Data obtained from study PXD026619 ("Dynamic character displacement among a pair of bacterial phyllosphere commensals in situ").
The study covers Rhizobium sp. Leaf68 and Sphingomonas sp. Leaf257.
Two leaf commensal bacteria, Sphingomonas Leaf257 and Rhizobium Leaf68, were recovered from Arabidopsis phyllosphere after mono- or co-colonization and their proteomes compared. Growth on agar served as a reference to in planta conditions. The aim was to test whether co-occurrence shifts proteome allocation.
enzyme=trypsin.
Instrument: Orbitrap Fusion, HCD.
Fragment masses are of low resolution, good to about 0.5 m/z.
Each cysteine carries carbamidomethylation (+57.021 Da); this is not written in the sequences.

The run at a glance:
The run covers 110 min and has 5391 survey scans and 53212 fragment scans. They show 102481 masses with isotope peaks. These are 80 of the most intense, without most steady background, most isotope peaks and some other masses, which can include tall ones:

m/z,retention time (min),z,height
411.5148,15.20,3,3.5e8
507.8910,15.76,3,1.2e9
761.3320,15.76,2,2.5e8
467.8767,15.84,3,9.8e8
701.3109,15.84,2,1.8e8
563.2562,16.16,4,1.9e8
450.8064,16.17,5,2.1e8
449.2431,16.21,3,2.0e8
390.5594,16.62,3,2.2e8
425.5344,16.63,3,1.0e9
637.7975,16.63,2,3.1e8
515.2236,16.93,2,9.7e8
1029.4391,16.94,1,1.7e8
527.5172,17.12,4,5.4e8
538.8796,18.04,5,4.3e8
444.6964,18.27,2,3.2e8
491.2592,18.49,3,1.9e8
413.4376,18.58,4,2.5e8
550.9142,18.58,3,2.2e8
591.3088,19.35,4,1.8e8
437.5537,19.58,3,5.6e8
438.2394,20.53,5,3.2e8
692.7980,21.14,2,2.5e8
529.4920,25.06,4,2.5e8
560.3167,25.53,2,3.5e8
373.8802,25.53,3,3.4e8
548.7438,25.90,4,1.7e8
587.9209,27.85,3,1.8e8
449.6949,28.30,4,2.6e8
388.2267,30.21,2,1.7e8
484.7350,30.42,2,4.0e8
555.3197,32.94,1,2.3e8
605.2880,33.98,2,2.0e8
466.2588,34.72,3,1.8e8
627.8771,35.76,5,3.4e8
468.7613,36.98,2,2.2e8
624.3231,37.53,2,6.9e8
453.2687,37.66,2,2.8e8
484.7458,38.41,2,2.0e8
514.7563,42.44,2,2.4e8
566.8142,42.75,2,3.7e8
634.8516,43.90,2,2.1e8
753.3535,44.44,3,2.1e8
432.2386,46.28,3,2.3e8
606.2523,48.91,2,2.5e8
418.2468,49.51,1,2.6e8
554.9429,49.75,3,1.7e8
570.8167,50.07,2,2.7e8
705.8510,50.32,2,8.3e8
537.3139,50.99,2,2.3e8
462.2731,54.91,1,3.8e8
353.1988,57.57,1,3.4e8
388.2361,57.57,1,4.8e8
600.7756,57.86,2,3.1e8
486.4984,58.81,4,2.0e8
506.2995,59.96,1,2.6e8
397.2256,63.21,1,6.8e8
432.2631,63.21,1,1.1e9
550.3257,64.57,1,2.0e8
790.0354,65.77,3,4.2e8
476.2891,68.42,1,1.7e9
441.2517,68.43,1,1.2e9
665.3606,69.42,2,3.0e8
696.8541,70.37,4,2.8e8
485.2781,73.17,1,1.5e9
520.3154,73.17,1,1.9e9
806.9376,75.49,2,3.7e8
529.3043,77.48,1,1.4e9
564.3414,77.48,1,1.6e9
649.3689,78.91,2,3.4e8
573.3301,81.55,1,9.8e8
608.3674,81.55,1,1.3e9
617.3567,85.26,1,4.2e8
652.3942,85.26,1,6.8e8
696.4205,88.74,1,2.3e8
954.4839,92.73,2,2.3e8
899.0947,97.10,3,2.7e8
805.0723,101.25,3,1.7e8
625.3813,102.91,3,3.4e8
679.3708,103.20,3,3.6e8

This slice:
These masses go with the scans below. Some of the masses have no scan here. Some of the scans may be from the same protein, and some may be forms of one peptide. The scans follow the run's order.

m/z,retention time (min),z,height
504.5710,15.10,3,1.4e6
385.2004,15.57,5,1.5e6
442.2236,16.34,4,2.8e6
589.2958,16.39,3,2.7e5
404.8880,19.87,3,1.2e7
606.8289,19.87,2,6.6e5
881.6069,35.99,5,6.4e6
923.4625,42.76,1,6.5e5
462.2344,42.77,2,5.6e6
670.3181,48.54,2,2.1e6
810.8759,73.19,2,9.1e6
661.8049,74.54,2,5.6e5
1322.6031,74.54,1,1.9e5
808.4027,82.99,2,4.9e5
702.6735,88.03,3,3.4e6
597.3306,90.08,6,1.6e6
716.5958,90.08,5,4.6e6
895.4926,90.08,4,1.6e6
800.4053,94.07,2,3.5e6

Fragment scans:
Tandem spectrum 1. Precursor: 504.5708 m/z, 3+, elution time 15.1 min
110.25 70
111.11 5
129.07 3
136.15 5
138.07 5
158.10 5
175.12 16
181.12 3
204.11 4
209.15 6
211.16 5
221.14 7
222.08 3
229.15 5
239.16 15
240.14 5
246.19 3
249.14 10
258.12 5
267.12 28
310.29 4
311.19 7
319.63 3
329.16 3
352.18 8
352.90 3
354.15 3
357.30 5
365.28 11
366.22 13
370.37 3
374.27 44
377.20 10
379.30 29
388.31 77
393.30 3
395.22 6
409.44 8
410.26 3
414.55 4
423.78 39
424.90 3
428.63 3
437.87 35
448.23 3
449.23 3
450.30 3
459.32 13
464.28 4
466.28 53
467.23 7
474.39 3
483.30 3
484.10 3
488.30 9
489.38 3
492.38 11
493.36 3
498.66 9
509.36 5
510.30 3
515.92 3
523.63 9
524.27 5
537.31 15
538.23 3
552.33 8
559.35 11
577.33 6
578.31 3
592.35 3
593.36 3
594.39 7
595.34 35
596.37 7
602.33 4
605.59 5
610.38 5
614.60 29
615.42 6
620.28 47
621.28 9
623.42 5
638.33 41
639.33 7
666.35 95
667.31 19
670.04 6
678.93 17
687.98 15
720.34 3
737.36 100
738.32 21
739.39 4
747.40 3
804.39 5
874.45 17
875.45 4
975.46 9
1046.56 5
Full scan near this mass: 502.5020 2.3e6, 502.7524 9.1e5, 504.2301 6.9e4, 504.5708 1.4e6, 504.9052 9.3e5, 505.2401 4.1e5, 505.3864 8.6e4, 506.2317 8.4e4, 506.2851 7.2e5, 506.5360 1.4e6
Sequence: HEQAATHAAEGYAR (0.99)
Protein: Acetolactate synthase (N4G62_11350, A0ABU5LS97, Sphingomonas sanguinis)
What each peak is: imm H (110.25) | imm Y (136.15) | y1-NH3 (158.10) | y1 (175.12) | y2-NH3 (229.15) | a2 (239.16) | y2 (246.19) | b2-H2O (249.14) | b2 (267.12) | b3-H2O (377.20) | b7-H2O++ (379.30) | b7++ (388.31) | b3 (395.22) | b8++ (423.78) | y8++ (437.87) | b9++ (459.32) | y4 or b4 (466.28) | y9++ (488.30) | prec-H2O+++ (498.66) | b10++ or y10++ (523.63) | b5 (537.31) | b5 isotope (538.23) | b11++ (552.33) | y11++ (559.35) | y5-H2O (577.33) | y5 (595.34) | y5 isotope (596.37) | b6-H2O (620.28) | y12++ (623.42) | b6 (638.33) | b6 isotope (639.33) | y6 (666.35) | y6 isotope (667.31) | y13-H2O++ (678.93) | y13++ (687.98) | y7 (737.36) | y7 isotope (738.32) | y8 (874.45) | y8 isotope (875.45) | y9 (975.46)

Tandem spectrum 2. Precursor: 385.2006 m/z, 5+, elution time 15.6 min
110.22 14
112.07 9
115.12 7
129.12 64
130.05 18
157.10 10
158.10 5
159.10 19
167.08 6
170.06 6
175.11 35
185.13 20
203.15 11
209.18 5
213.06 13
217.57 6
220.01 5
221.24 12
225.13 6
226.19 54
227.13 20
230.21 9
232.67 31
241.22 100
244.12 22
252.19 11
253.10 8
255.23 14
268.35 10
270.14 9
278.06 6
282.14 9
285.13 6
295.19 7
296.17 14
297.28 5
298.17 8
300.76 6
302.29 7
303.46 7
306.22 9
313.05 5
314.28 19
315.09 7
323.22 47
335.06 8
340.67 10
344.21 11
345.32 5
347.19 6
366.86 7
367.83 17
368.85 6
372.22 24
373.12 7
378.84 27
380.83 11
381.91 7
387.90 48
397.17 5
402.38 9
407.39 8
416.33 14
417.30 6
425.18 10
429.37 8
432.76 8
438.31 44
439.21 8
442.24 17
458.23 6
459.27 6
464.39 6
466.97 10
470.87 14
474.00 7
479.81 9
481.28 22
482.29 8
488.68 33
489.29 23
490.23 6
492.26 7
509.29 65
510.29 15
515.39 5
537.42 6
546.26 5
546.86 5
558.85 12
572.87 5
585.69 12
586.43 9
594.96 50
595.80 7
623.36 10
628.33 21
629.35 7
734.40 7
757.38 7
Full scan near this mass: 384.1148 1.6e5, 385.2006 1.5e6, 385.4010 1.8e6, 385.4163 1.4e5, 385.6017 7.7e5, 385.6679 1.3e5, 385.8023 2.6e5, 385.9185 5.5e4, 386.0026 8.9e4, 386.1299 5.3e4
Sequence: SRQHPKPDTTEWQRR (0.99)
Protein: Acetolactate synthase (N4G62_11350, A0ABU5LS97, Sphingomonas sanguinis)
What each peak is: imm H (110.22) | imm W (159.10) | y1 (175.11) | b2-H2O (226.19) | b2 (244.12) | b4++ (255.23) | y4++ (323.22) | a3 (344.21) | b6++ (367.83) | b3 (372.22) | b3 isotope (373.12) | y5++ (387.90) | b7++ (416.33) | y6++ (438.31) | y3-NH3 (442.24) | y3 (459.27) | y7++ or b12+++ (488.68) | b4 (509.29) | b4 isotope (510.29) | y9++ (594.96) | y4-NH3 (628.33) | y4-NH3 isotope (629.35) | b6 (734.40)

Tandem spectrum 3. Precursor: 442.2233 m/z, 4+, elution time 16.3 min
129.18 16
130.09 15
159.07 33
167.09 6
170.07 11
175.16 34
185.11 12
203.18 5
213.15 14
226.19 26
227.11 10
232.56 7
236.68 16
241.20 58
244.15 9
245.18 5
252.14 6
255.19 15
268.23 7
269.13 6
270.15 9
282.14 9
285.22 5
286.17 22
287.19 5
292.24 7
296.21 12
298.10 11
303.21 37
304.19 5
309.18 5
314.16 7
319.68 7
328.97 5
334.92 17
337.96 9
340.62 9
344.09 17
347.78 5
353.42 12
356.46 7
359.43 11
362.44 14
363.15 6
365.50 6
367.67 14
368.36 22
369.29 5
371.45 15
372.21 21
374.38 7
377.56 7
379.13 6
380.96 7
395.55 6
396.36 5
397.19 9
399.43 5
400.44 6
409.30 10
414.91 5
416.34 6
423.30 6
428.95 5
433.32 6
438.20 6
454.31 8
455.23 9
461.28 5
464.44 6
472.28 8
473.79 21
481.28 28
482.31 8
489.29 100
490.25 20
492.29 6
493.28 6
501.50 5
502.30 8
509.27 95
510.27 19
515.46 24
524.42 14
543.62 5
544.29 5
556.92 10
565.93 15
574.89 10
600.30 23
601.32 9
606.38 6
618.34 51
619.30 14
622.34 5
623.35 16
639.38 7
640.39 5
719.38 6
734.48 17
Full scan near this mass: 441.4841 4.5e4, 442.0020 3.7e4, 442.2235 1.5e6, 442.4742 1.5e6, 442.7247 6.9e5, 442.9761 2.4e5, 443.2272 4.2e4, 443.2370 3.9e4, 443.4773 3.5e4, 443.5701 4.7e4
Against scan 2, this peptide measures about 156.10 Da lighter. The peaks in common include that scan's b2, b3, b4, b4++, b6 and y1. Moved by the same mass: scan 2's y3 to 303.21 (y2 here).
Sequence: SRQHPKPDTTEWQR (0.99)
Protein: Acetolactate synthase (N4G62_11350, A0ABU5LS97, Sphingomonas sanguinis)
What each peak is: imm W (159.07) | y1 (175.16) | b2-H2O (226.19) | b2 (244.15) | b4++ (255.19) | y2-H2O (285.22) | y2-NH3 (286.17) | y2 (303.21) | b3 (372.21) | y3-NH3 (472.28) | b8++ (473.79) | a4 (481.28) | y3 (489.29) | y3 isotope (490.25) | b4-NH3 (492.29) | b4 (509.27) | b4 isotope (510.27) | b9-H2O++ (515.46) | b9++ (524.42) | b10-H2O++ (565.93) | b10++ (574.89) | y4-H2O (600.30) | b5 (606.38) | y4 (618.34) | y4 isotope (619.30) | b11++ (639.38) | y5 (719.38) | b6 (734.48)

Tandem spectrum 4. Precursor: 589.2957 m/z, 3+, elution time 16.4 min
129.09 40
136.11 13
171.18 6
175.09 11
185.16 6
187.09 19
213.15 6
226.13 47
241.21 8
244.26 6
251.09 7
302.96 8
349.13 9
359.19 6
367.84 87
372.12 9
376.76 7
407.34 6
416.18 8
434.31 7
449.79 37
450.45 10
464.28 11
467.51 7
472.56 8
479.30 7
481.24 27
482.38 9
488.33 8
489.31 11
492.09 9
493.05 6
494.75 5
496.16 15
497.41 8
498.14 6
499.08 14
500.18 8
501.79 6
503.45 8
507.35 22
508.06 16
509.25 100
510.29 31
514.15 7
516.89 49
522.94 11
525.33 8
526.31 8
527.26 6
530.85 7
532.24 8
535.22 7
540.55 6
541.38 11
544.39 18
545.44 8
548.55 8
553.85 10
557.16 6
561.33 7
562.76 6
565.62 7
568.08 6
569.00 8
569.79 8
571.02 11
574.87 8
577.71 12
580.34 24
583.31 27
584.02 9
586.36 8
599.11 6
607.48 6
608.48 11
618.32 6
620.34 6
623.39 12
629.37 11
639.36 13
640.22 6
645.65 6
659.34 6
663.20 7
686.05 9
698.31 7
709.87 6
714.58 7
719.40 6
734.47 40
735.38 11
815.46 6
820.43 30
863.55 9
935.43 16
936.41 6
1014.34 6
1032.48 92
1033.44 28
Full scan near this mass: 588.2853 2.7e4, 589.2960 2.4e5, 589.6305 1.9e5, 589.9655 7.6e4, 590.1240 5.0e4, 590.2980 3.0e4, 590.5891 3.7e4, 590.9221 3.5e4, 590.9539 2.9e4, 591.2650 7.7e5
The same neutral mass as scan 3, in a different charge state and at about the same time. Shared peaks include scan 3's b4, b6, b10++, b11++, y1, y3, y4 and y5.
Sequence: SRQHPKPDTTEWQR (0.99)
Protein: Acetolactate synthase (N4G62_11350, A0ABU5LS97, Sphingomonas sanguinis)
What each peak is: y1 (175.09) | b2-H2O (226.13) | b2 (244.26) | b6++ (367.84) | b3 (372.12) | b7++ (416.18) | a4 (481.24) | y3 (489.31) | b4 (509.25) | b4 isotope (510.29) | y8++ (516.89) | b10++ (574.87) | prec-H2O+++ (583.31) | y4 (618.32) | y10++ (629.37) | b11++ (639.36) | y5 (719.40) | b6 (734.47) | b6 isotope (735.38) | y6 (820.43) | y7 (935.43) | y7 isotope (936.41) | y8 (1032.48) | y8 isotope (1033.44)

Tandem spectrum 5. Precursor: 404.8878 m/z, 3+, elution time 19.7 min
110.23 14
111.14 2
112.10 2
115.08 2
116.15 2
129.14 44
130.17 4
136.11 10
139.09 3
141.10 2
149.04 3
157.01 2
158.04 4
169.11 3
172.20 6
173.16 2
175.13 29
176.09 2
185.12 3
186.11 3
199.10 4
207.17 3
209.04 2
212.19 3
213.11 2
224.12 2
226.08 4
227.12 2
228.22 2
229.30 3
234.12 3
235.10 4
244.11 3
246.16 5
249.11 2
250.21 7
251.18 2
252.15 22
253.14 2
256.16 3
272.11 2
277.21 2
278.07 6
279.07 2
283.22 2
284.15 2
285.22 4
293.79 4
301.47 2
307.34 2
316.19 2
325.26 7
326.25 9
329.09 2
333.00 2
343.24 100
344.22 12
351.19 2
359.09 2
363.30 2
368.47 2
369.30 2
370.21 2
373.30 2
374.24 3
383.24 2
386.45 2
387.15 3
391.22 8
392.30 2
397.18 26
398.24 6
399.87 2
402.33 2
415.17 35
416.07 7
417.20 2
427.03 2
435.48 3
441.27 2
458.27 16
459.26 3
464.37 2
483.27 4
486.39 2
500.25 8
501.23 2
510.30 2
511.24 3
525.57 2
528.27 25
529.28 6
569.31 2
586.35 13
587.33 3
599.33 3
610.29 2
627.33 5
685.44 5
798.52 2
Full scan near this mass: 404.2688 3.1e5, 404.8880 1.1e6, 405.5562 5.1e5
Sequence: HNYLVKDPAR (0.99)
Protein: Acetolactate synthase (N4G62_11350, A0ABU5LS97, Sphingomonas sanguinis)
What each peak is: imm H (110.23) | imm Y (136.11) | y1 (175.13) | b2-H2O (234.12) | b2-NH3 (235.10) | y2 (246.16) | b2 (252.15) | y3-H2O (325.26) | y3-NH3 (326.25) | y3 (343.24) | a3 (387.15) | y7-NH3++ or y7-H2O++ (391.22) | b3-H2O (397.18) | b3 (415.17) | b3 isotope (416.07) | y4-NH3 (441.27) | y4 (458.27) | y4 isotope (459.26) | b4 (528.27) | y5 (586.35) | y5 isotope (587.33) | b5 (627.33) | y6 (685.44)

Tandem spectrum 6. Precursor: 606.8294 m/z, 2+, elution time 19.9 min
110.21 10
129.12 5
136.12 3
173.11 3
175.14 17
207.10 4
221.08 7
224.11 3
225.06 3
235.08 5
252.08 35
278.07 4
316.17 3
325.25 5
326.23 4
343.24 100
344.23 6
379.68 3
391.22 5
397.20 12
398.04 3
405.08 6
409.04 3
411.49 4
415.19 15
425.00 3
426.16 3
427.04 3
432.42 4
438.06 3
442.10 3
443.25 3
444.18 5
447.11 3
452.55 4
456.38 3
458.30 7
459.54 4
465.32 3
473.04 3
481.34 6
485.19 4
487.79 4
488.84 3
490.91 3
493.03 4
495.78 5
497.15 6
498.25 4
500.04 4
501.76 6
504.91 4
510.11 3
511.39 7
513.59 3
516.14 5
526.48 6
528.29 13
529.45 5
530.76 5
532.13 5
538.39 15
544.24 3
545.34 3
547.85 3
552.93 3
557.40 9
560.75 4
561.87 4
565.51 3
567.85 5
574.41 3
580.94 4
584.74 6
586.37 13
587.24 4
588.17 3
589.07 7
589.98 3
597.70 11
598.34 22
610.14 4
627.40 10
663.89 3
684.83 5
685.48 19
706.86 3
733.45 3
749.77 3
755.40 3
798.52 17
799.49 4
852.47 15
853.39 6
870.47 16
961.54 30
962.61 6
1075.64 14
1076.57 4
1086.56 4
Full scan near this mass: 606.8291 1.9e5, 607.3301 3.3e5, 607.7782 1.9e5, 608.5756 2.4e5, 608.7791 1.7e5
The same neutral mass as scan 5, in a different charge state and at about the same time. The peaks in common include scan 5's b3, b4, b5, y1, y3, y4, y5 and y6.
Sequence: HNYLVKDPAR (0.99)
Protein: Acetolactate synthase (N4G62_11350, A0ABU5LS97, Sphingomonas sanguinis)
What each peak is: imm Y (136.12) | y1 (175.14) | a2 (224.11) | b2-NH3 (235.08) | b2 (252.08) | y3-H2O (325.25) | y3 (343.24) | b3-H2O (397.20) | b3-H2O isotope (398.04) | b3 (415.19) | y4 (458.30) | b4 (528.29) | b4 isotope (529.45) | y9++ (538.39) | y5 (586.37) | y5 isotope (587.24) | prec-H2O++ (597.70) | b5 (627.40) | y6 (685.48) | b6 (755.40) | y7 (798.52) | y7 isotope (799.49) | b7-H2O (852.47) | b7 (870.47) | y8 (961.54) | y8 isotope (962.61) | y9 (1075.64) | y9 isotope (1076.57)

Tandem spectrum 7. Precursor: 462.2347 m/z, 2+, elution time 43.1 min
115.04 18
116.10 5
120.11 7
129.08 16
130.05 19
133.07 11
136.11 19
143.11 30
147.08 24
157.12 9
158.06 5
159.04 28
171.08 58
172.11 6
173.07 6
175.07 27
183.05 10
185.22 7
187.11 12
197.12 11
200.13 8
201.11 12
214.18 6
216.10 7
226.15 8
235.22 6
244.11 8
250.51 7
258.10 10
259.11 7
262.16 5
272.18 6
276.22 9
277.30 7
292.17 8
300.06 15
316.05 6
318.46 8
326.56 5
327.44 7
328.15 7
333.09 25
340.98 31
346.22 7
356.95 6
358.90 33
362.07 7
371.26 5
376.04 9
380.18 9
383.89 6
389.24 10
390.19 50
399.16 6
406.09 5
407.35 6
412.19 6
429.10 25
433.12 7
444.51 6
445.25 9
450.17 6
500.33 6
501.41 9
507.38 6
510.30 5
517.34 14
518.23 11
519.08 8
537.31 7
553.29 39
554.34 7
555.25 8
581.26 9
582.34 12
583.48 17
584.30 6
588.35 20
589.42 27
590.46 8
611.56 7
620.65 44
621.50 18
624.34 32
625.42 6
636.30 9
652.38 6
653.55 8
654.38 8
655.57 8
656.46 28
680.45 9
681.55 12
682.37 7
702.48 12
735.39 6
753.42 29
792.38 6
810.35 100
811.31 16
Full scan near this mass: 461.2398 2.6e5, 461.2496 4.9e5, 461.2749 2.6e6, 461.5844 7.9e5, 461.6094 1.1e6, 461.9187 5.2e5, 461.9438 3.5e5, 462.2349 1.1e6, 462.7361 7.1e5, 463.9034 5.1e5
Sequence: LGEAYGWK (0.99)
Protein: Acetolactate synthase (N4G62_11350, A0ABU5LS97, Sphingomonas sanguinis)
What each peak is: y1-H2O (129.08) | y1-NH3 (130.05) | imm Y (136.11) | a2 (143.11) | y1 (147.08) | imm W (159.04) | b2 (171.08) | a3 (272.18) | b3 (300.06) | y2 (333.09) | b4 (371.26) | y3 (390.19) | y4 (553.29) | y4 isotope (554.34) | y5 (624.34) | y5 isotope (625.42) | y6-H2O (735.39) | y6 (753.42) | y7-H2O (792.38) | y7 (810.35) | y7 isotope (811.31)

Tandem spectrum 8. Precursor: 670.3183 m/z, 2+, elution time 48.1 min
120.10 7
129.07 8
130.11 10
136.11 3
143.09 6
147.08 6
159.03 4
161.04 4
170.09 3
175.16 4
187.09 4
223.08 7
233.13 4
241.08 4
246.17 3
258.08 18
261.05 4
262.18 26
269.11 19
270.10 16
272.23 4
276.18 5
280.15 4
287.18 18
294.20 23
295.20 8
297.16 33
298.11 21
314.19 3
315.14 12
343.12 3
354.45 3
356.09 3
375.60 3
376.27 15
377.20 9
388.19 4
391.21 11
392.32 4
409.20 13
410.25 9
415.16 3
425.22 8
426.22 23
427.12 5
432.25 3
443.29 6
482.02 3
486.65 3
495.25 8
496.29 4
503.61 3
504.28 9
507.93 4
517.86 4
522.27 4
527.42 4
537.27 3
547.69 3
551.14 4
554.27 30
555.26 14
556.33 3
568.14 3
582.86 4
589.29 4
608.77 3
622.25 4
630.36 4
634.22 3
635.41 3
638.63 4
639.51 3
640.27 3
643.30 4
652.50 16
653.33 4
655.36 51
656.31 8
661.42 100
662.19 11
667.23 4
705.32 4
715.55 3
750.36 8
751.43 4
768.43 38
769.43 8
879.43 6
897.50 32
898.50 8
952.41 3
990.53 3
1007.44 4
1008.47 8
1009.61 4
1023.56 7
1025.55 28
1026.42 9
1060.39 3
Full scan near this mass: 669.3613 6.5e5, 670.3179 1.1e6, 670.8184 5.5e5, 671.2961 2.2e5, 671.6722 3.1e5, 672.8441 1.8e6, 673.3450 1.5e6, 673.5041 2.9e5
Sequence: QWQELTYESR (0.99)
Protein: Acetolactate synthase (N4G62_11350, A0ABU5LS97, Sphingomonas sanguinis)
What each peak is: imm Y (136.11) | imm W (159.03) | y1 (175.16) | y2 (262.18) | a2 (287.18) | b2-H2O (297.16) | b2 (315.14) | y3 (391.21) | y3 isotope (392.32) | a3 (415.16) | b3-H2O (425.22) | b3-NH3 (426.22) | b3-NH3 isotope (427.12) | b3 (443.29) | y8-H2O++ (504.28) | y4-NH3 (537.27) | y4 (554.27) | y5 (655.36) | y5 isotope (656.31) | prec-H2O++ (661.42) | y6-H2O (750.36) | y6 (768.43) | y7-H2O (879.43) | y7 (897.50) | y7 isotope (898.50) | y8-NH3 (1008.47) | y8-NH3 isotope (1009.61) | y8 (1025.55) | y8 isotope (1026.42)

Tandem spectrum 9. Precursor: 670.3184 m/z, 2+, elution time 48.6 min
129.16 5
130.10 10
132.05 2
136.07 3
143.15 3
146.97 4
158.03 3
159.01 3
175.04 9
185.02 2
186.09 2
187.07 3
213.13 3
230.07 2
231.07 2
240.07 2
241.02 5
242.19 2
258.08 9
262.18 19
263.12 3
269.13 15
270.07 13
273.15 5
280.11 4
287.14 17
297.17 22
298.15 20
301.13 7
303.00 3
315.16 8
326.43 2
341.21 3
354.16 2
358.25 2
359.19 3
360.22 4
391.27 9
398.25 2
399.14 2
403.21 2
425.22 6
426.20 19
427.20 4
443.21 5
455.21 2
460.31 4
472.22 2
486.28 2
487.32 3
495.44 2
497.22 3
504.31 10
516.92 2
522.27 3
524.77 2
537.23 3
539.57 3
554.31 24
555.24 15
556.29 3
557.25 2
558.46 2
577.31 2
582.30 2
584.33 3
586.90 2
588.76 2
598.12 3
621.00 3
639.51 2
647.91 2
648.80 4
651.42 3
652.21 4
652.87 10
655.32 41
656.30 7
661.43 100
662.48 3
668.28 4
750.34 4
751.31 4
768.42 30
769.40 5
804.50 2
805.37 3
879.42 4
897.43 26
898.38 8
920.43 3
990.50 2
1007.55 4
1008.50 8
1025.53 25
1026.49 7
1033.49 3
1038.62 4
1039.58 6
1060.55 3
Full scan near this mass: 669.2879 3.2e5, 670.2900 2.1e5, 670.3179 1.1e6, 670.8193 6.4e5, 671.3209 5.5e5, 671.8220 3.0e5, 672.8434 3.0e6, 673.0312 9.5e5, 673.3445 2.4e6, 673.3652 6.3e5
Same precursor as scan 8 and at about the same time. Shared peaks include scan 8's b3, y1, y2, y3, y5, y6, y7 and y8.
Sequence: QWQELTYESR (0.99)
Protein: Acetolactate synthase (N4G62_11350, A0ABU5LS97, Sphingomonas sanguinis)
What each peak is: imm Y (136.07) | y1 (175.04) | y2 (262.18) | a2 (287.14) | b2-H2O (297.17) | b2 (315.16) | y3 (391.27) | b3-H2O (425.22) | b3-NH3 (426.20) | b3-NH3 isotope (427.20) | b3 (443.21) | y8-H2O++ (504.31) | y4-NH3 (537.23) | y4 or b4-H2O (554.31) | y5 (655.32) | y5 isotope (656.30) | prec-H2O++ (661.43) | y6 (768.42) | y7-H2O (879.42) | y7 (897.43) | y7 isotope (898.38) | y8-H2O (1007.55) | y8-NH3 (1008.50) | y8 (1025.53) | y8 isotope (1026.49) | b8-H2O (1060.55)

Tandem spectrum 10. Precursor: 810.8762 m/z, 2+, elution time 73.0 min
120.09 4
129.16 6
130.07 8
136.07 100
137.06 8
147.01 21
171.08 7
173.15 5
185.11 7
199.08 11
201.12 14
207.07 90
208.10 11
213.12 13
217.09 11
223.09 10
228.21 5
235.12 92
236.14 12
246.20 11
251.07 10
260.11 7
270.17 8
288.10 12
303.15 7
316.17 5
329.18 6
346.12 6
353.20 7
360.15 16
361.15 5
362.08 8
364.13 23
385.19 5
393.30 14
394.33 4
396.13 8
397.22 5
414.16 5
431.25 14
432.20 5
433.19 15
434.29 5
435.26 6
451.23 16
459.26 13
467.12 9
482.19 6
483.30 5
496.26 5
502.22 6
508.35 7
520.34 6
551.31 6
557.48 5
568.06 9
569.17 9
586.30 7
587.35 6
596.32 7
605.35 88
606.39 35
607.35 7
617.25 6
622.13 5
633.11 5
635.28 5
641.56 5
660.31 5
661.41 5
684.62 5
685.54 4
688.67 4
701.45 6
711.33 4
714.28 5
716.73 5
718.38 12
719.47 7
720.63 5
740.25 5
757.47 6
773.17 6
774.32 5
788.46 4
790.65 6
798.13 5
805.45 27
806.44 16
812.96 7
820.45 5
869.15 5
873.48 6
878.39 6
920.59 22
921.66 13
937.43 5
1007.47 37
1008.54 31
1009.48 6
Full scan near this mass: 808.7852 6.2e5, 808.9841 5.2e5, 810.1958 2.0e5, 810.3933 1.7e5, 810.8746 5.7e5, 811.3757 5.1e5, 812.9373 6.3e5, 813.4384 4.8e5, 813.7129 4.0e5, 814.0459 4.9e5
Sequence: YAESYSDSLPDFVK (0.99)
Protein: Acetolactate synthase (N4G62_11350, A0ABU5LS97, Sphingomonas sanguinis)
What each peak is: imm F (120.09) | y1-NH3 (130.07) | y1 (147.01) | a2 (207.07) | b2-H2O (217.09) | y2-H2O (228.21) | b2 (235.12) | y2 (246.20) | b3-H2O (346.12) | b3 (364.13) | y3 (393.30) | y3 isotope (394.33) | b4-H2O (433.19) | b4-H2O isotope (434.29) | b4 (451.23) | y4 (508.35) | a5 (586.30) | b5-H2O (596.32) | y5 (605.35) | y5 isotope (606.39) | y6 (718.38) | y6 isotope (719.47) | y7 (805.45) | y7 isotope (806.44) | y8 (920.59) | y8 isotope (921.66) | y9 (1007.47)

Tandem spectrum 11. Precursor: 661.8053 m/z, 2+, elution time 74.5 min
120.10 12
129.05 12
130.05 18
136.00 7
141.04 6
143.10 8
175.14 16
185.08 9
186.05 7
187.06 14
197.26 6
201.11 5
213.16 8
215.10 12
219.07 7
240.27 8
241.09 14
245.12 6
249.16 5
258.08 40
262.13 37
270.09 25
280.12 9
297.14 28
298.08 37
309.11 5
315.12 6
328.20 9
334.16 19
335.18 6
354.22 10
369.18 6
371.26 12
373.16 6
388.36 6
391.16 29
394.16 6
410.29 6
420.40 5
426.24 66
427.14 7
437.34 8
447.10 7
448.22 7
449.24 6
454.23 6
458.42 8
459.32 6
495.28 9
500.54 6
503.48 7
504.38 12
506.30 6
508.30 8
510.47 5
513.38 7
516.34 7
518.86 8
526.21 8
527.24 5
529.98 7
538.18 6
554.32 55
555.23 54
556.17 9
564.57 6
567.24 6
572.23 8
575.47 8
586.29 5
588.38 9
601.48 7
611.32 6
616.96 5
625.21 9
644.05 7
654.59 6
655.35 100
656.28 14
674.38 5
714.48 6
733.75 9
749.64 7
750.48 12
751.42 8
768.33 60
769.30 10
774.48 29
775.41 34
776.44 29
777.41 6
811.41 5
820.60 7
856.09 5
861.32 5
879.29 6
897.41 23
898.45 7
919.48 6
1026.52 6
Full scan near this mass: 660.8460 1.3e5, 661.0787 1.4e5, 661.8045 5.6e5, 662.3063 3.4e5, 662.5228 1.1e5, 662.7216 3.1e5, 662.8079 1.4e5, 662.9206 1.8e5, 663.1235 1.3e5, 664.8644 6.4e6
Compared with scan 8, the neutral mass is about 17.03 Da lighter. The peaks in common include scan 8's y1, y2, y3, y4, y5, y6 and y7. Moved by the same mass: that scan's b2 to 298.08, b3 to 426.24.
Sequence: (-17.03)-QWQELTYESR (0.99)
Protein: Acetolactate synthase (N4G62_11350, A0ABU5LS97, Sphingomonas sanguinis)
What each peak is: imm Y (136.00) | y1 (175.14) | y2-NH3 (245.12) | y2 (262.13) | a2 (270.09) | b2-H2O (280.12) | b2 (298.08) | y5++ (328.20) | y3-H2O (373.16) | y3 (391.16) | b3 (426.24) | b3 isotope (427.14) | y8-H2O++ (504.38) | b4-NH3 (538.18) | y4 (554.32) | y5 (655.35) | y5 isotope (656.28) | y6 (768.33) | y7 (897.41) | y7 isotope (898.45)

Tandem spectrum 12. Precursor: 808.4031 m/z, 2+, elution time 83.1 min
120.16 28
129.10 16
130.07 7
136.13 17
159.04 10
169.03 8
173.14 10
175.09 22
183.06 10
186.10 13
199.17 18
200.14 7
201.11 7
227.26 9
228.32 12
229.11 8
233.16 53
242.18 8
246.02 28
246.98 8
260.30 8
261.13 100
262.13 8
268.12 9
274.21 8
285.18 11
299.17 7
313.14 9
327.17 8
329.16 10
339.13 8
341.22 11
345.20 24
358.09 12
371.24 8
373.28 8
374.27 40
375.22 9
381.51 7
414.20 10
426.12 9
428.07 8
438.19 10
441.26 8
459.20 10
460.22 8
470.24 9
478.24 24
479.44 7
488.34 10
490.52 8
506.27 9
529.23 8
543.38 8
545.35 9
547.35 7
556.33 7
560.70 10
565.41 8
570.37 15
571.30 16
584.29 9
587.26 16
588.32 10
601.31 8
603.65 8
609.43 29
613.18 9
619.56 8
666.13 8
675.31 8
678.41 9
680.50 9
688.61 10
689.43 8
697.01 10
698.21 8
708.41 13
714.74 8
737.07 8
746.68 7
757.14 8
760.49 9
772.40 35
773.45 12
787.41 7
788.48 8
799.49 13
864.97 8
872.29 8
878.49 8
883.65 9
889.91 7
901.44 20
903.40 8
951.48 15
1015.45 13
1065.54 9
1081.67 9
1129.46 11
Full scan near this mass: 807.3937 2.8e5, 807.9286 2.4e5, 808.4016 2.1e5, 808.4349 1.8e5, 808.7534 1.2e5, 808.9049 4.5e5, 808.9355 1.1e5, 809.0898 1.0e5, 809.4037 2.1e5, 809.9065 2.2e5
Sequence: IFILNNEYMGM(+15.99)VR (0.98)
Protein: Acetolactate synthase (N4G62_11350, A0ABU5LS97, Sphingomonas sanguinis)
What each peak is: imm F (120.16) | imm Y (136.13) | y1 (175.09) | a2 (233.16) | b2 (261.13) | y2 (274.21) | b3 (374.27) | b3 isotope (375.22) | y4 (478.24) | y9++ (565.41) | b5-NH3 (584.29) | b5 (601.31) | y5 (609.43) | y11++ (678.41) | y6 (772.40) | y6 isotope (773.45) | prec-H2O++ (799.49) | y7 (901.44) | y8 (1015.45) | y9 (1129.46)

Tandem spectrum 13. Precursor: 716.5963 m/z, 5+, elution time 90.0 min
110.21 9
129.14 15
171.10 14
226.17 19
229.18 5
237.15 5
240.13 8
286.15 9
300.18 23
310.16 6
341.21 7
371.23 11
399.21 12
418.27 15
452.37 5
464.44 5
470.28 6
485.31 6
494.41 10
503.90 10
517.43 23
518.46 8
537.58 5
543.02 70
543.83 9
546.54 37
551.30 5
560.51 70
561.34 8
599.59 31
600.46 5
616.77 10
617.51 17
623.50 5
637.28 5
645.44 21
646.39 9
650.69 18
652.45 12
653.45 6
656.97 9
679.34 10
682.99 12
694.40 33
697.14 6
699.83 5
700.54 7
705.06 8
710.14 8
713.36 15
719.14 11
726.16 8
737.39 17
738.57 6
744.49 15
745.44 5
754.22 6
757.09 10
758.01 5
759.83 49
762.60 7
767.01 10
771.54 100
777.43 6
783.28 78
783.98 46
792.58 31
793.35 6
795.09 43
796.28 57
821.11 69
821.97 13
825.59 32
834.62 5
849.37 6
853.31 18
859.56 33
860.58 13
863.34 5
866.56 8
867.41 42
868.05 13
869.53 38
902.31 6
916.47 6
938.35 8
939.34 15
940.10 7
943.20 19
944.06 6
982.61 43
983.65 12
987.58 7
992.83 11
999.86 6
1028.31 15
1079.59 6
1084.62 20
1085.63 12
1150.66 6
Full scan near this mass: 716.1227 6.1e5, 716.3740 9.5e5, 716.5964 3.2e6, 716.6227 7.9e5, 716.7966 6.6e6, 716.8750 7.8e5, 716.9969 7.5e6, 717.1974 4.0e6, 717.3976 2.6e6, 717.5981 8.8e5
Sequence: LGEVVHEAFHIATSGRPGPVVIDIPKDVQVATAR (0.99)
Protein: Acetolactate synthase (N4G62_11350, A0ABU5LS97, Sphingomonas sanguinis)
What each peak is: imm H (110.21) | b2 (171.10) | y2-NH3 (229.18) | b3 (300.18) | b4 (399.21) | y4 (418.27) | y9++ (494.41) | y5 (517.43) | y5 isotope (518.46) | y10++ (543.02) | b10++ (560.51) | y11++ (599.59) | y6 (645.44) | y6 isotope (646.39) | b12++ (652.45) | y12++ (656.97) | b21+++ (719.14) | y7 (744.49) | y7 isotope (745.44) | y22+++ (759.83) | y23+++ (783.28) | b23+++ (795.09) | y24+++ (821.11) | b16++ (853.31) | y8 (859.56) | y8 isotope (860.58) | y18++ (938.35) | y27+++ (939.34) | b9 (982.61) | b9 isotope (983.65) | y9 (987.58) | b20++ or y29+++ (1028.31) | y10 (1084.62) | y10 isotope (1085.63)

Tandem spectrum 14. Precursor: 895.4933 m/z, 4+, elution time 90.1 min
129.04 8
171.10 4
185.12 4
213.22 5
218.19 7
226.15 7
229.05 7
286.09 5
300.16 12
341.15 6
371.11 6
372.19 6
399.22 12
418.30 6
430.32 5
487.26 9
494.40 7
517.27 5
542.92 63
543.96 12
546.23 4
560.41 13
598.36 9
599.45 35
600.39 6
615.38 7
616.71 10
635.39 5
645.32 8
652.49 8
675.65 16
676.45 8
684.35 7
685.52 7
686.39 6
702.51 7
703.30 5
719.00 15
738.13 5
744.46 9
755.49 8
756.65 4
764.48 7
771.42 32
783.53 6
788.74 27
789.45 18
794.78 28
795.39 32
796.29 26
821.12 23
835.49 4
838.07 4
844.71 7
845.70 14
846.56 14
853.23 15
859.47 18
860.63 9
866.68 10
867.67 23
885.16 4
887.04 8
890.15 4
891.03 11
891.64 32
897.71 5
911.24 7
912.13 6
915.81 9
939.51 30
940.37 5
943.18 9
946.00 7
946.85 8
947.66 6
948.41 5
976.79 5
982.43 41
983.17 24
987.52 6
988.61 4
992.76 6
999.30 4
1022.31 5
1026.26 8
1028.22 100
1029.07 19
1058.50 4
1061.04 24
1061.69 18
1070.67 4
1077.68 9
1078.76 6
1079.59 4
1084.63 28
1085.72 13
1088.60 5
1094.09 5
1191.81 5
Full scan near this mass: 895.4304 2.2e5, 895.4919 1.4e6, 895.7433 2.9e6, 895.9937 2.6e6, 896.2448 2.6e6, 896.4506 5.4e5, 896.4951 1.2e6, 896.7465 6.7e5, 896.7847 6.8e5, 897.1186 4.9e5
Same neutral mass as scan 13, at another charge and at about the same time. The peaks in common include that scan's y7, y8, y9, y10, y10++, y11++, y24+++ and y27+++.
Sequence: LGEVVHEAFHIATSGRPGPVVIDIPKDVQVATAR (0.99)
Protein: Acetolactate synthase (N4G62_11350, A0ABU5LS97, Sphingomonas sanguinis)
What each peak is: b2 (171.10) | b3 (300.16) | b4 (399.22) | y5 (517.27) | y10++ (542.92) | b10++ (560.41) | y11++ (599.45) | b6 (635.39) | y6 (645.32) | b12++ (652.49) | b21+++ (719.00) | y7 (744.46) | b7 (764.48) | y24+++ (821.12) | b8 (835.49) | b16++ (853.23) | y8 (859.47) | y8 isotope (860.63) | y25+++ (866.68) | prec-H2O++++ (891.03) | y26+++ (915.81) | y27+++ (939.51) | b9 or y28+++ (982.43) | y9 (987.52) | y9 isotope (988.61) | b20++ or y29+++ (1028.22) | y30+++ (1061.04) | b21++ (1077.68) | y10 (1084.63) | y10 isotope (1085.72) | b23++ (1191.81)

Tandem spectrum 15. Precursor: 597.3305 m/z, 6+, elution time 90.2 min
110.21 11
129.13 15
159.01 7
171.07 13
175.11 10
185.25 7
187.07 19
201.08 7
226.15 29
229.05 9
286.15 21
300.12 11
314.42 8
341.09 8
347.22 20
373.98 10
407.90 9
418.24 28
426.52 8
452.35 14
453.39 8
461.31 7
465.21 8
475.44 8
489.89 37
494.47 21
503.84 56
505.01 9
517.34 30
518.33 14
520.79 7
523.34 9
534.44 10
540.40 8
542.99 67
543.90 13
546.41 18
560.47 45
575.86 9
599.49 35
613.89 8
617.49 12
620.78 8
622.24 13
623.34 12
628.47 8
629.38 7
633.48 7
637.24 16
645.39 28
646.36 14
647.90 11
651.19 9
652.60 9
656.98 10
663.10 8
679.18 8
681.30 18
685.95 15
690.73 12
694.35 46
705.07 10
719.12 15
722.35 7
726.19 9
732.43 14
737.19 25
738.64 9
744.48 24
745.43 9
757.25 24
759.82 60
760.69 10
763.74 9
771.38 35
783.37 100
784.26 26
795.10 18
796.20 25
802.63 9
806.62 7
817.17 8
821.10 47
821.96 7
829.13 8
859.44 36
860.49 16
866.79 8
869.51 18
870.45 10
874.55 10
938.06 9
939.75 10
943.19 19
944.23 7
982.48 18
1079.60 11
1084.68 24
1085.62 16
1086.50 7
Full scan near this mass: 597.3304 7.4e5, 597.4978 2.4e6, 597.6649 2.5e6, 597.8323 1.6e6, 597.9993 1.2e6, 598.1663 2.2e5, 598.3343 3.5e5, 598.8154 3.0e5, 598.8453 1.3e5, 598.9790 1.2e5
The same neutral mass as scan 14, at another charge and at about the same time. Shared peaks include scan 14's y5, y6, y7, y8, y10, y10++, y11++ and y24+++.
Sequence: LGEVVHEAFHIATSGRPGPVVIDIPKDVQVATAR (0.99)
Protein: Acetolactate synthase (N4G62_11350, A0ABU5LS97, Sphingomonas sanguinis)
What each peak is: imm H (110.21) | b2 (171.07) | y1 (175.11) | b3 (300.12) | y3 (347.22) | y4 (418.24) | y9++ (494.47) | y5 (517.34) | y5 isotope (518.33) | y10++ (542.99) | b10++ (560.47) | y11++ (599.49) | y6 (645.39) | y6 isotope (646.36) | y12++ (656.98) | y7 (744.48) | y7 isotope (745.43) | y22+++ (759.82) | y23+++ (783.37) | y24+++ (821.10) | y8 (859.44) | y8 isotope (860.49) | y18++ (938.06) | b9 (982.48) | y10 (1084.68) | y10 isotope (1085.62)

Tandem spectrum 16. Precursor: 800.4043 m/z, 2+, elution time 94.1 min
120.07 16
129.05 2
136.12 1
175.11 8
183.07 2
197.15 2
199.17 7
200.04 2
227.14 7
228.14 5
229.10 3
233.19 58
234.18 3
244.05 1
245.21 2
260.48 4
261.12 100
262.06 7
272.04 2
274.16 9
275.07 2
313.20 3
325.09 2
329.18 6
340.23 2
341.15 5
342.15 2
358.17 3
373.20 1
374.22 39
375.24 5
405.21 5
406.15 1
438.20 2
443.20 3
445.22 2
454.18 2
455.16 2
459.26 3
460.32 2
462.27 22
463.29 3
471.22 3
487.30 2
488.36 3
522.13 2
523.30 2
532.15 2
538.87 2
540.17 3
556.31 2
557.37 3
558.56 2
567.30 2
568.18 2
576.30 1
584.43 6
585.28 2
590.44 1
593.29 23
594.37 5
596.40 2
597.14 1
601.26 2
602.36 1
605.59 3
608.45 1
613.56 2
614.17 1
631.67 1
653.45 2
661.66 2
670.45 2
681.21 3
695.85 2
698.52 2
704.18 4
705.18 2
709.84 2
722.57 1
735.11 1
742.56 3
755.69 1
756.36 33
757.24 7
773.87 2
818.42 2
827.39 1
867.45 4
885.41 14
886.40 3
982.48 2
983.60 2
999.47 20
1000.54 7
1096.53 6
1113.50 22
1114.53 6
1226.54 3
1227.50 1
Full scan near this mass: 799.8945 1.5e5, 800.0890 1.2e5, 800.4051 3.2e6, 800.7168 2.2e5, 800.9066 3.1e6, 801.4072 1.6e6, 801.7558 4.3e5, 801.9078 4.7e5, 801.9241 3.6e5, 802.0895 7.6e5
Relative to scan 12, this peptide measures about 16.00 Da lighter. Recurring here: that scan's b2, b3, y1 and y2. Moved by the same mass: scan 12's y4 to 462.27, y5 to 593.29, y6 to 756.36, y7 to 885.41, y8 to 999.47.
Sequence: IFILNNEYMGMVR (0.99)
Protein: Acetolactate synthase (N4G62_11350, A0ABU5LS97, Sphingomonas sanguinis)
What each peak is: imm F (120.07) | y1 (175.11) | a2 (233.19) | b2 (261.12) | y2 (274.16) | b3 (374.22) | b3 isotope (375.24) | y3 (405.21) | y3 isotope (406.15) | y7++ (443.20) | a4 (459.26) | y4 (462.27) | y4 isotope (463.29) | b4 (487.30) | y9++ (557.37) | b5-NH3 (584.43) | b5-NH3 isotope (585.28) | y5 (593.29) | y5 isotope (594.37) | y11++ (670.45) | y6 (756.36) | y6 isotope (757.24) | y7-H2O (867.45) | y7 (885.41) | y7 isotope (886.40) | y8 (999.47) | y8 isotope (1000.54) | y9-NH3 (1096.53) | y9 (1113.50) | y9 isotope (1114.53) | y10 (1226.54) | y10 isotope (1227.50)

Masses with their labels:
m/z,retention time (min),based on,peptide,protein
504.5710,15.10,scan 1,HEQAATHAAEGYAR,Acetolactate synthase (A0ABU5LS97)
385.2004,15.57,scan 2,SRQHPKPDTTEWQRR,Acetolactate synthase (A0ABU5LS97)
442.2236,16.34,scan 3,SRQHPKPDTTEWQR,Acetolactate synthase (A0ABU5LS97)
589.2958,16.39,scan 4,SRQHPKPDTTEWQR,Acetolactate synthase (A0ABU5LS97)
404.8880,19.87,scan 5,HNYLVKDPAR,Acetolactate synthase (A0ABU5LS97)
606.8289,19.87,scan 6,HNYLVKDPAR,Acetolactate synthase (A0ABU5LS97)
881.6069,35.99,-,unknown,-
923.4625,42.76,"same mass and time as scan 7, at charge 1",LGEAYGWK,Acetolactate synthase (A0ABU5LS97)
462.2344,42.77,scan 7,LGEAYGWK,Acetolactate synthase (A0ABU5LS97)
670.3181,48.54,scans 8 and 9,QWQELTYESR,Acetolactate synthase (A0ABU5LS97)
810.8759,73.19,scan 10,YAESYSDSLPDFVK,Acetolactate synthase (A0ABU5LS97)
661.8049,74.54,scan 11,(-17.03)-QWQELTYESR,Acetolactate synthase (A0ABU5LS97)
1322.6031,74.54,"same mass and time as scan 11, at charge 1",(-17.03)-QWQELTYESR,Acetolactate synthase (A0ABU5LS97)
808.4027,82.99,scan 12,IFILNNEYMGM(+15.99)VR,Acetolactate synthase (A0ABU5LS97)
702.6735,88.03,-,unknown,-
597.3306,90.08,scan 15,LGEVVHEAFHIATSGRPGPVVIDIPKDVQVATAR,Acetolactate synthase (A0ABU5LS97)
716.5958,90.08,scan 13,LGEVVHEAFHIATSGRPGPVVIDIPKDVQVATAR,Acetolactate synthase (A0ABU5LS97)
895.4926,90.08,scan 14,LGEVVHEAFHIATSGRPGPVVIDIPKDVQVATAR,Acetolactate synthase (A0ABU5LS97)
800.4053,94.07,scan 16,IFILNNEYMGMVR,Acetolactate synthase (A0ABU5LS97)

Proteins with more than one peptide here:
- Scans 1, 2, 3, 4, 5, 6, 7, 8, 9, 10, 11, 12, 13, 14, 15 and 16: 9 peptides of Acetolactate synthase (N4G62_11350, A0ABU5LS97, Sphingomonas sanguinis). These scans cover residues 50-63, 128-171, 337-351 and 469-513 of its 581 residues.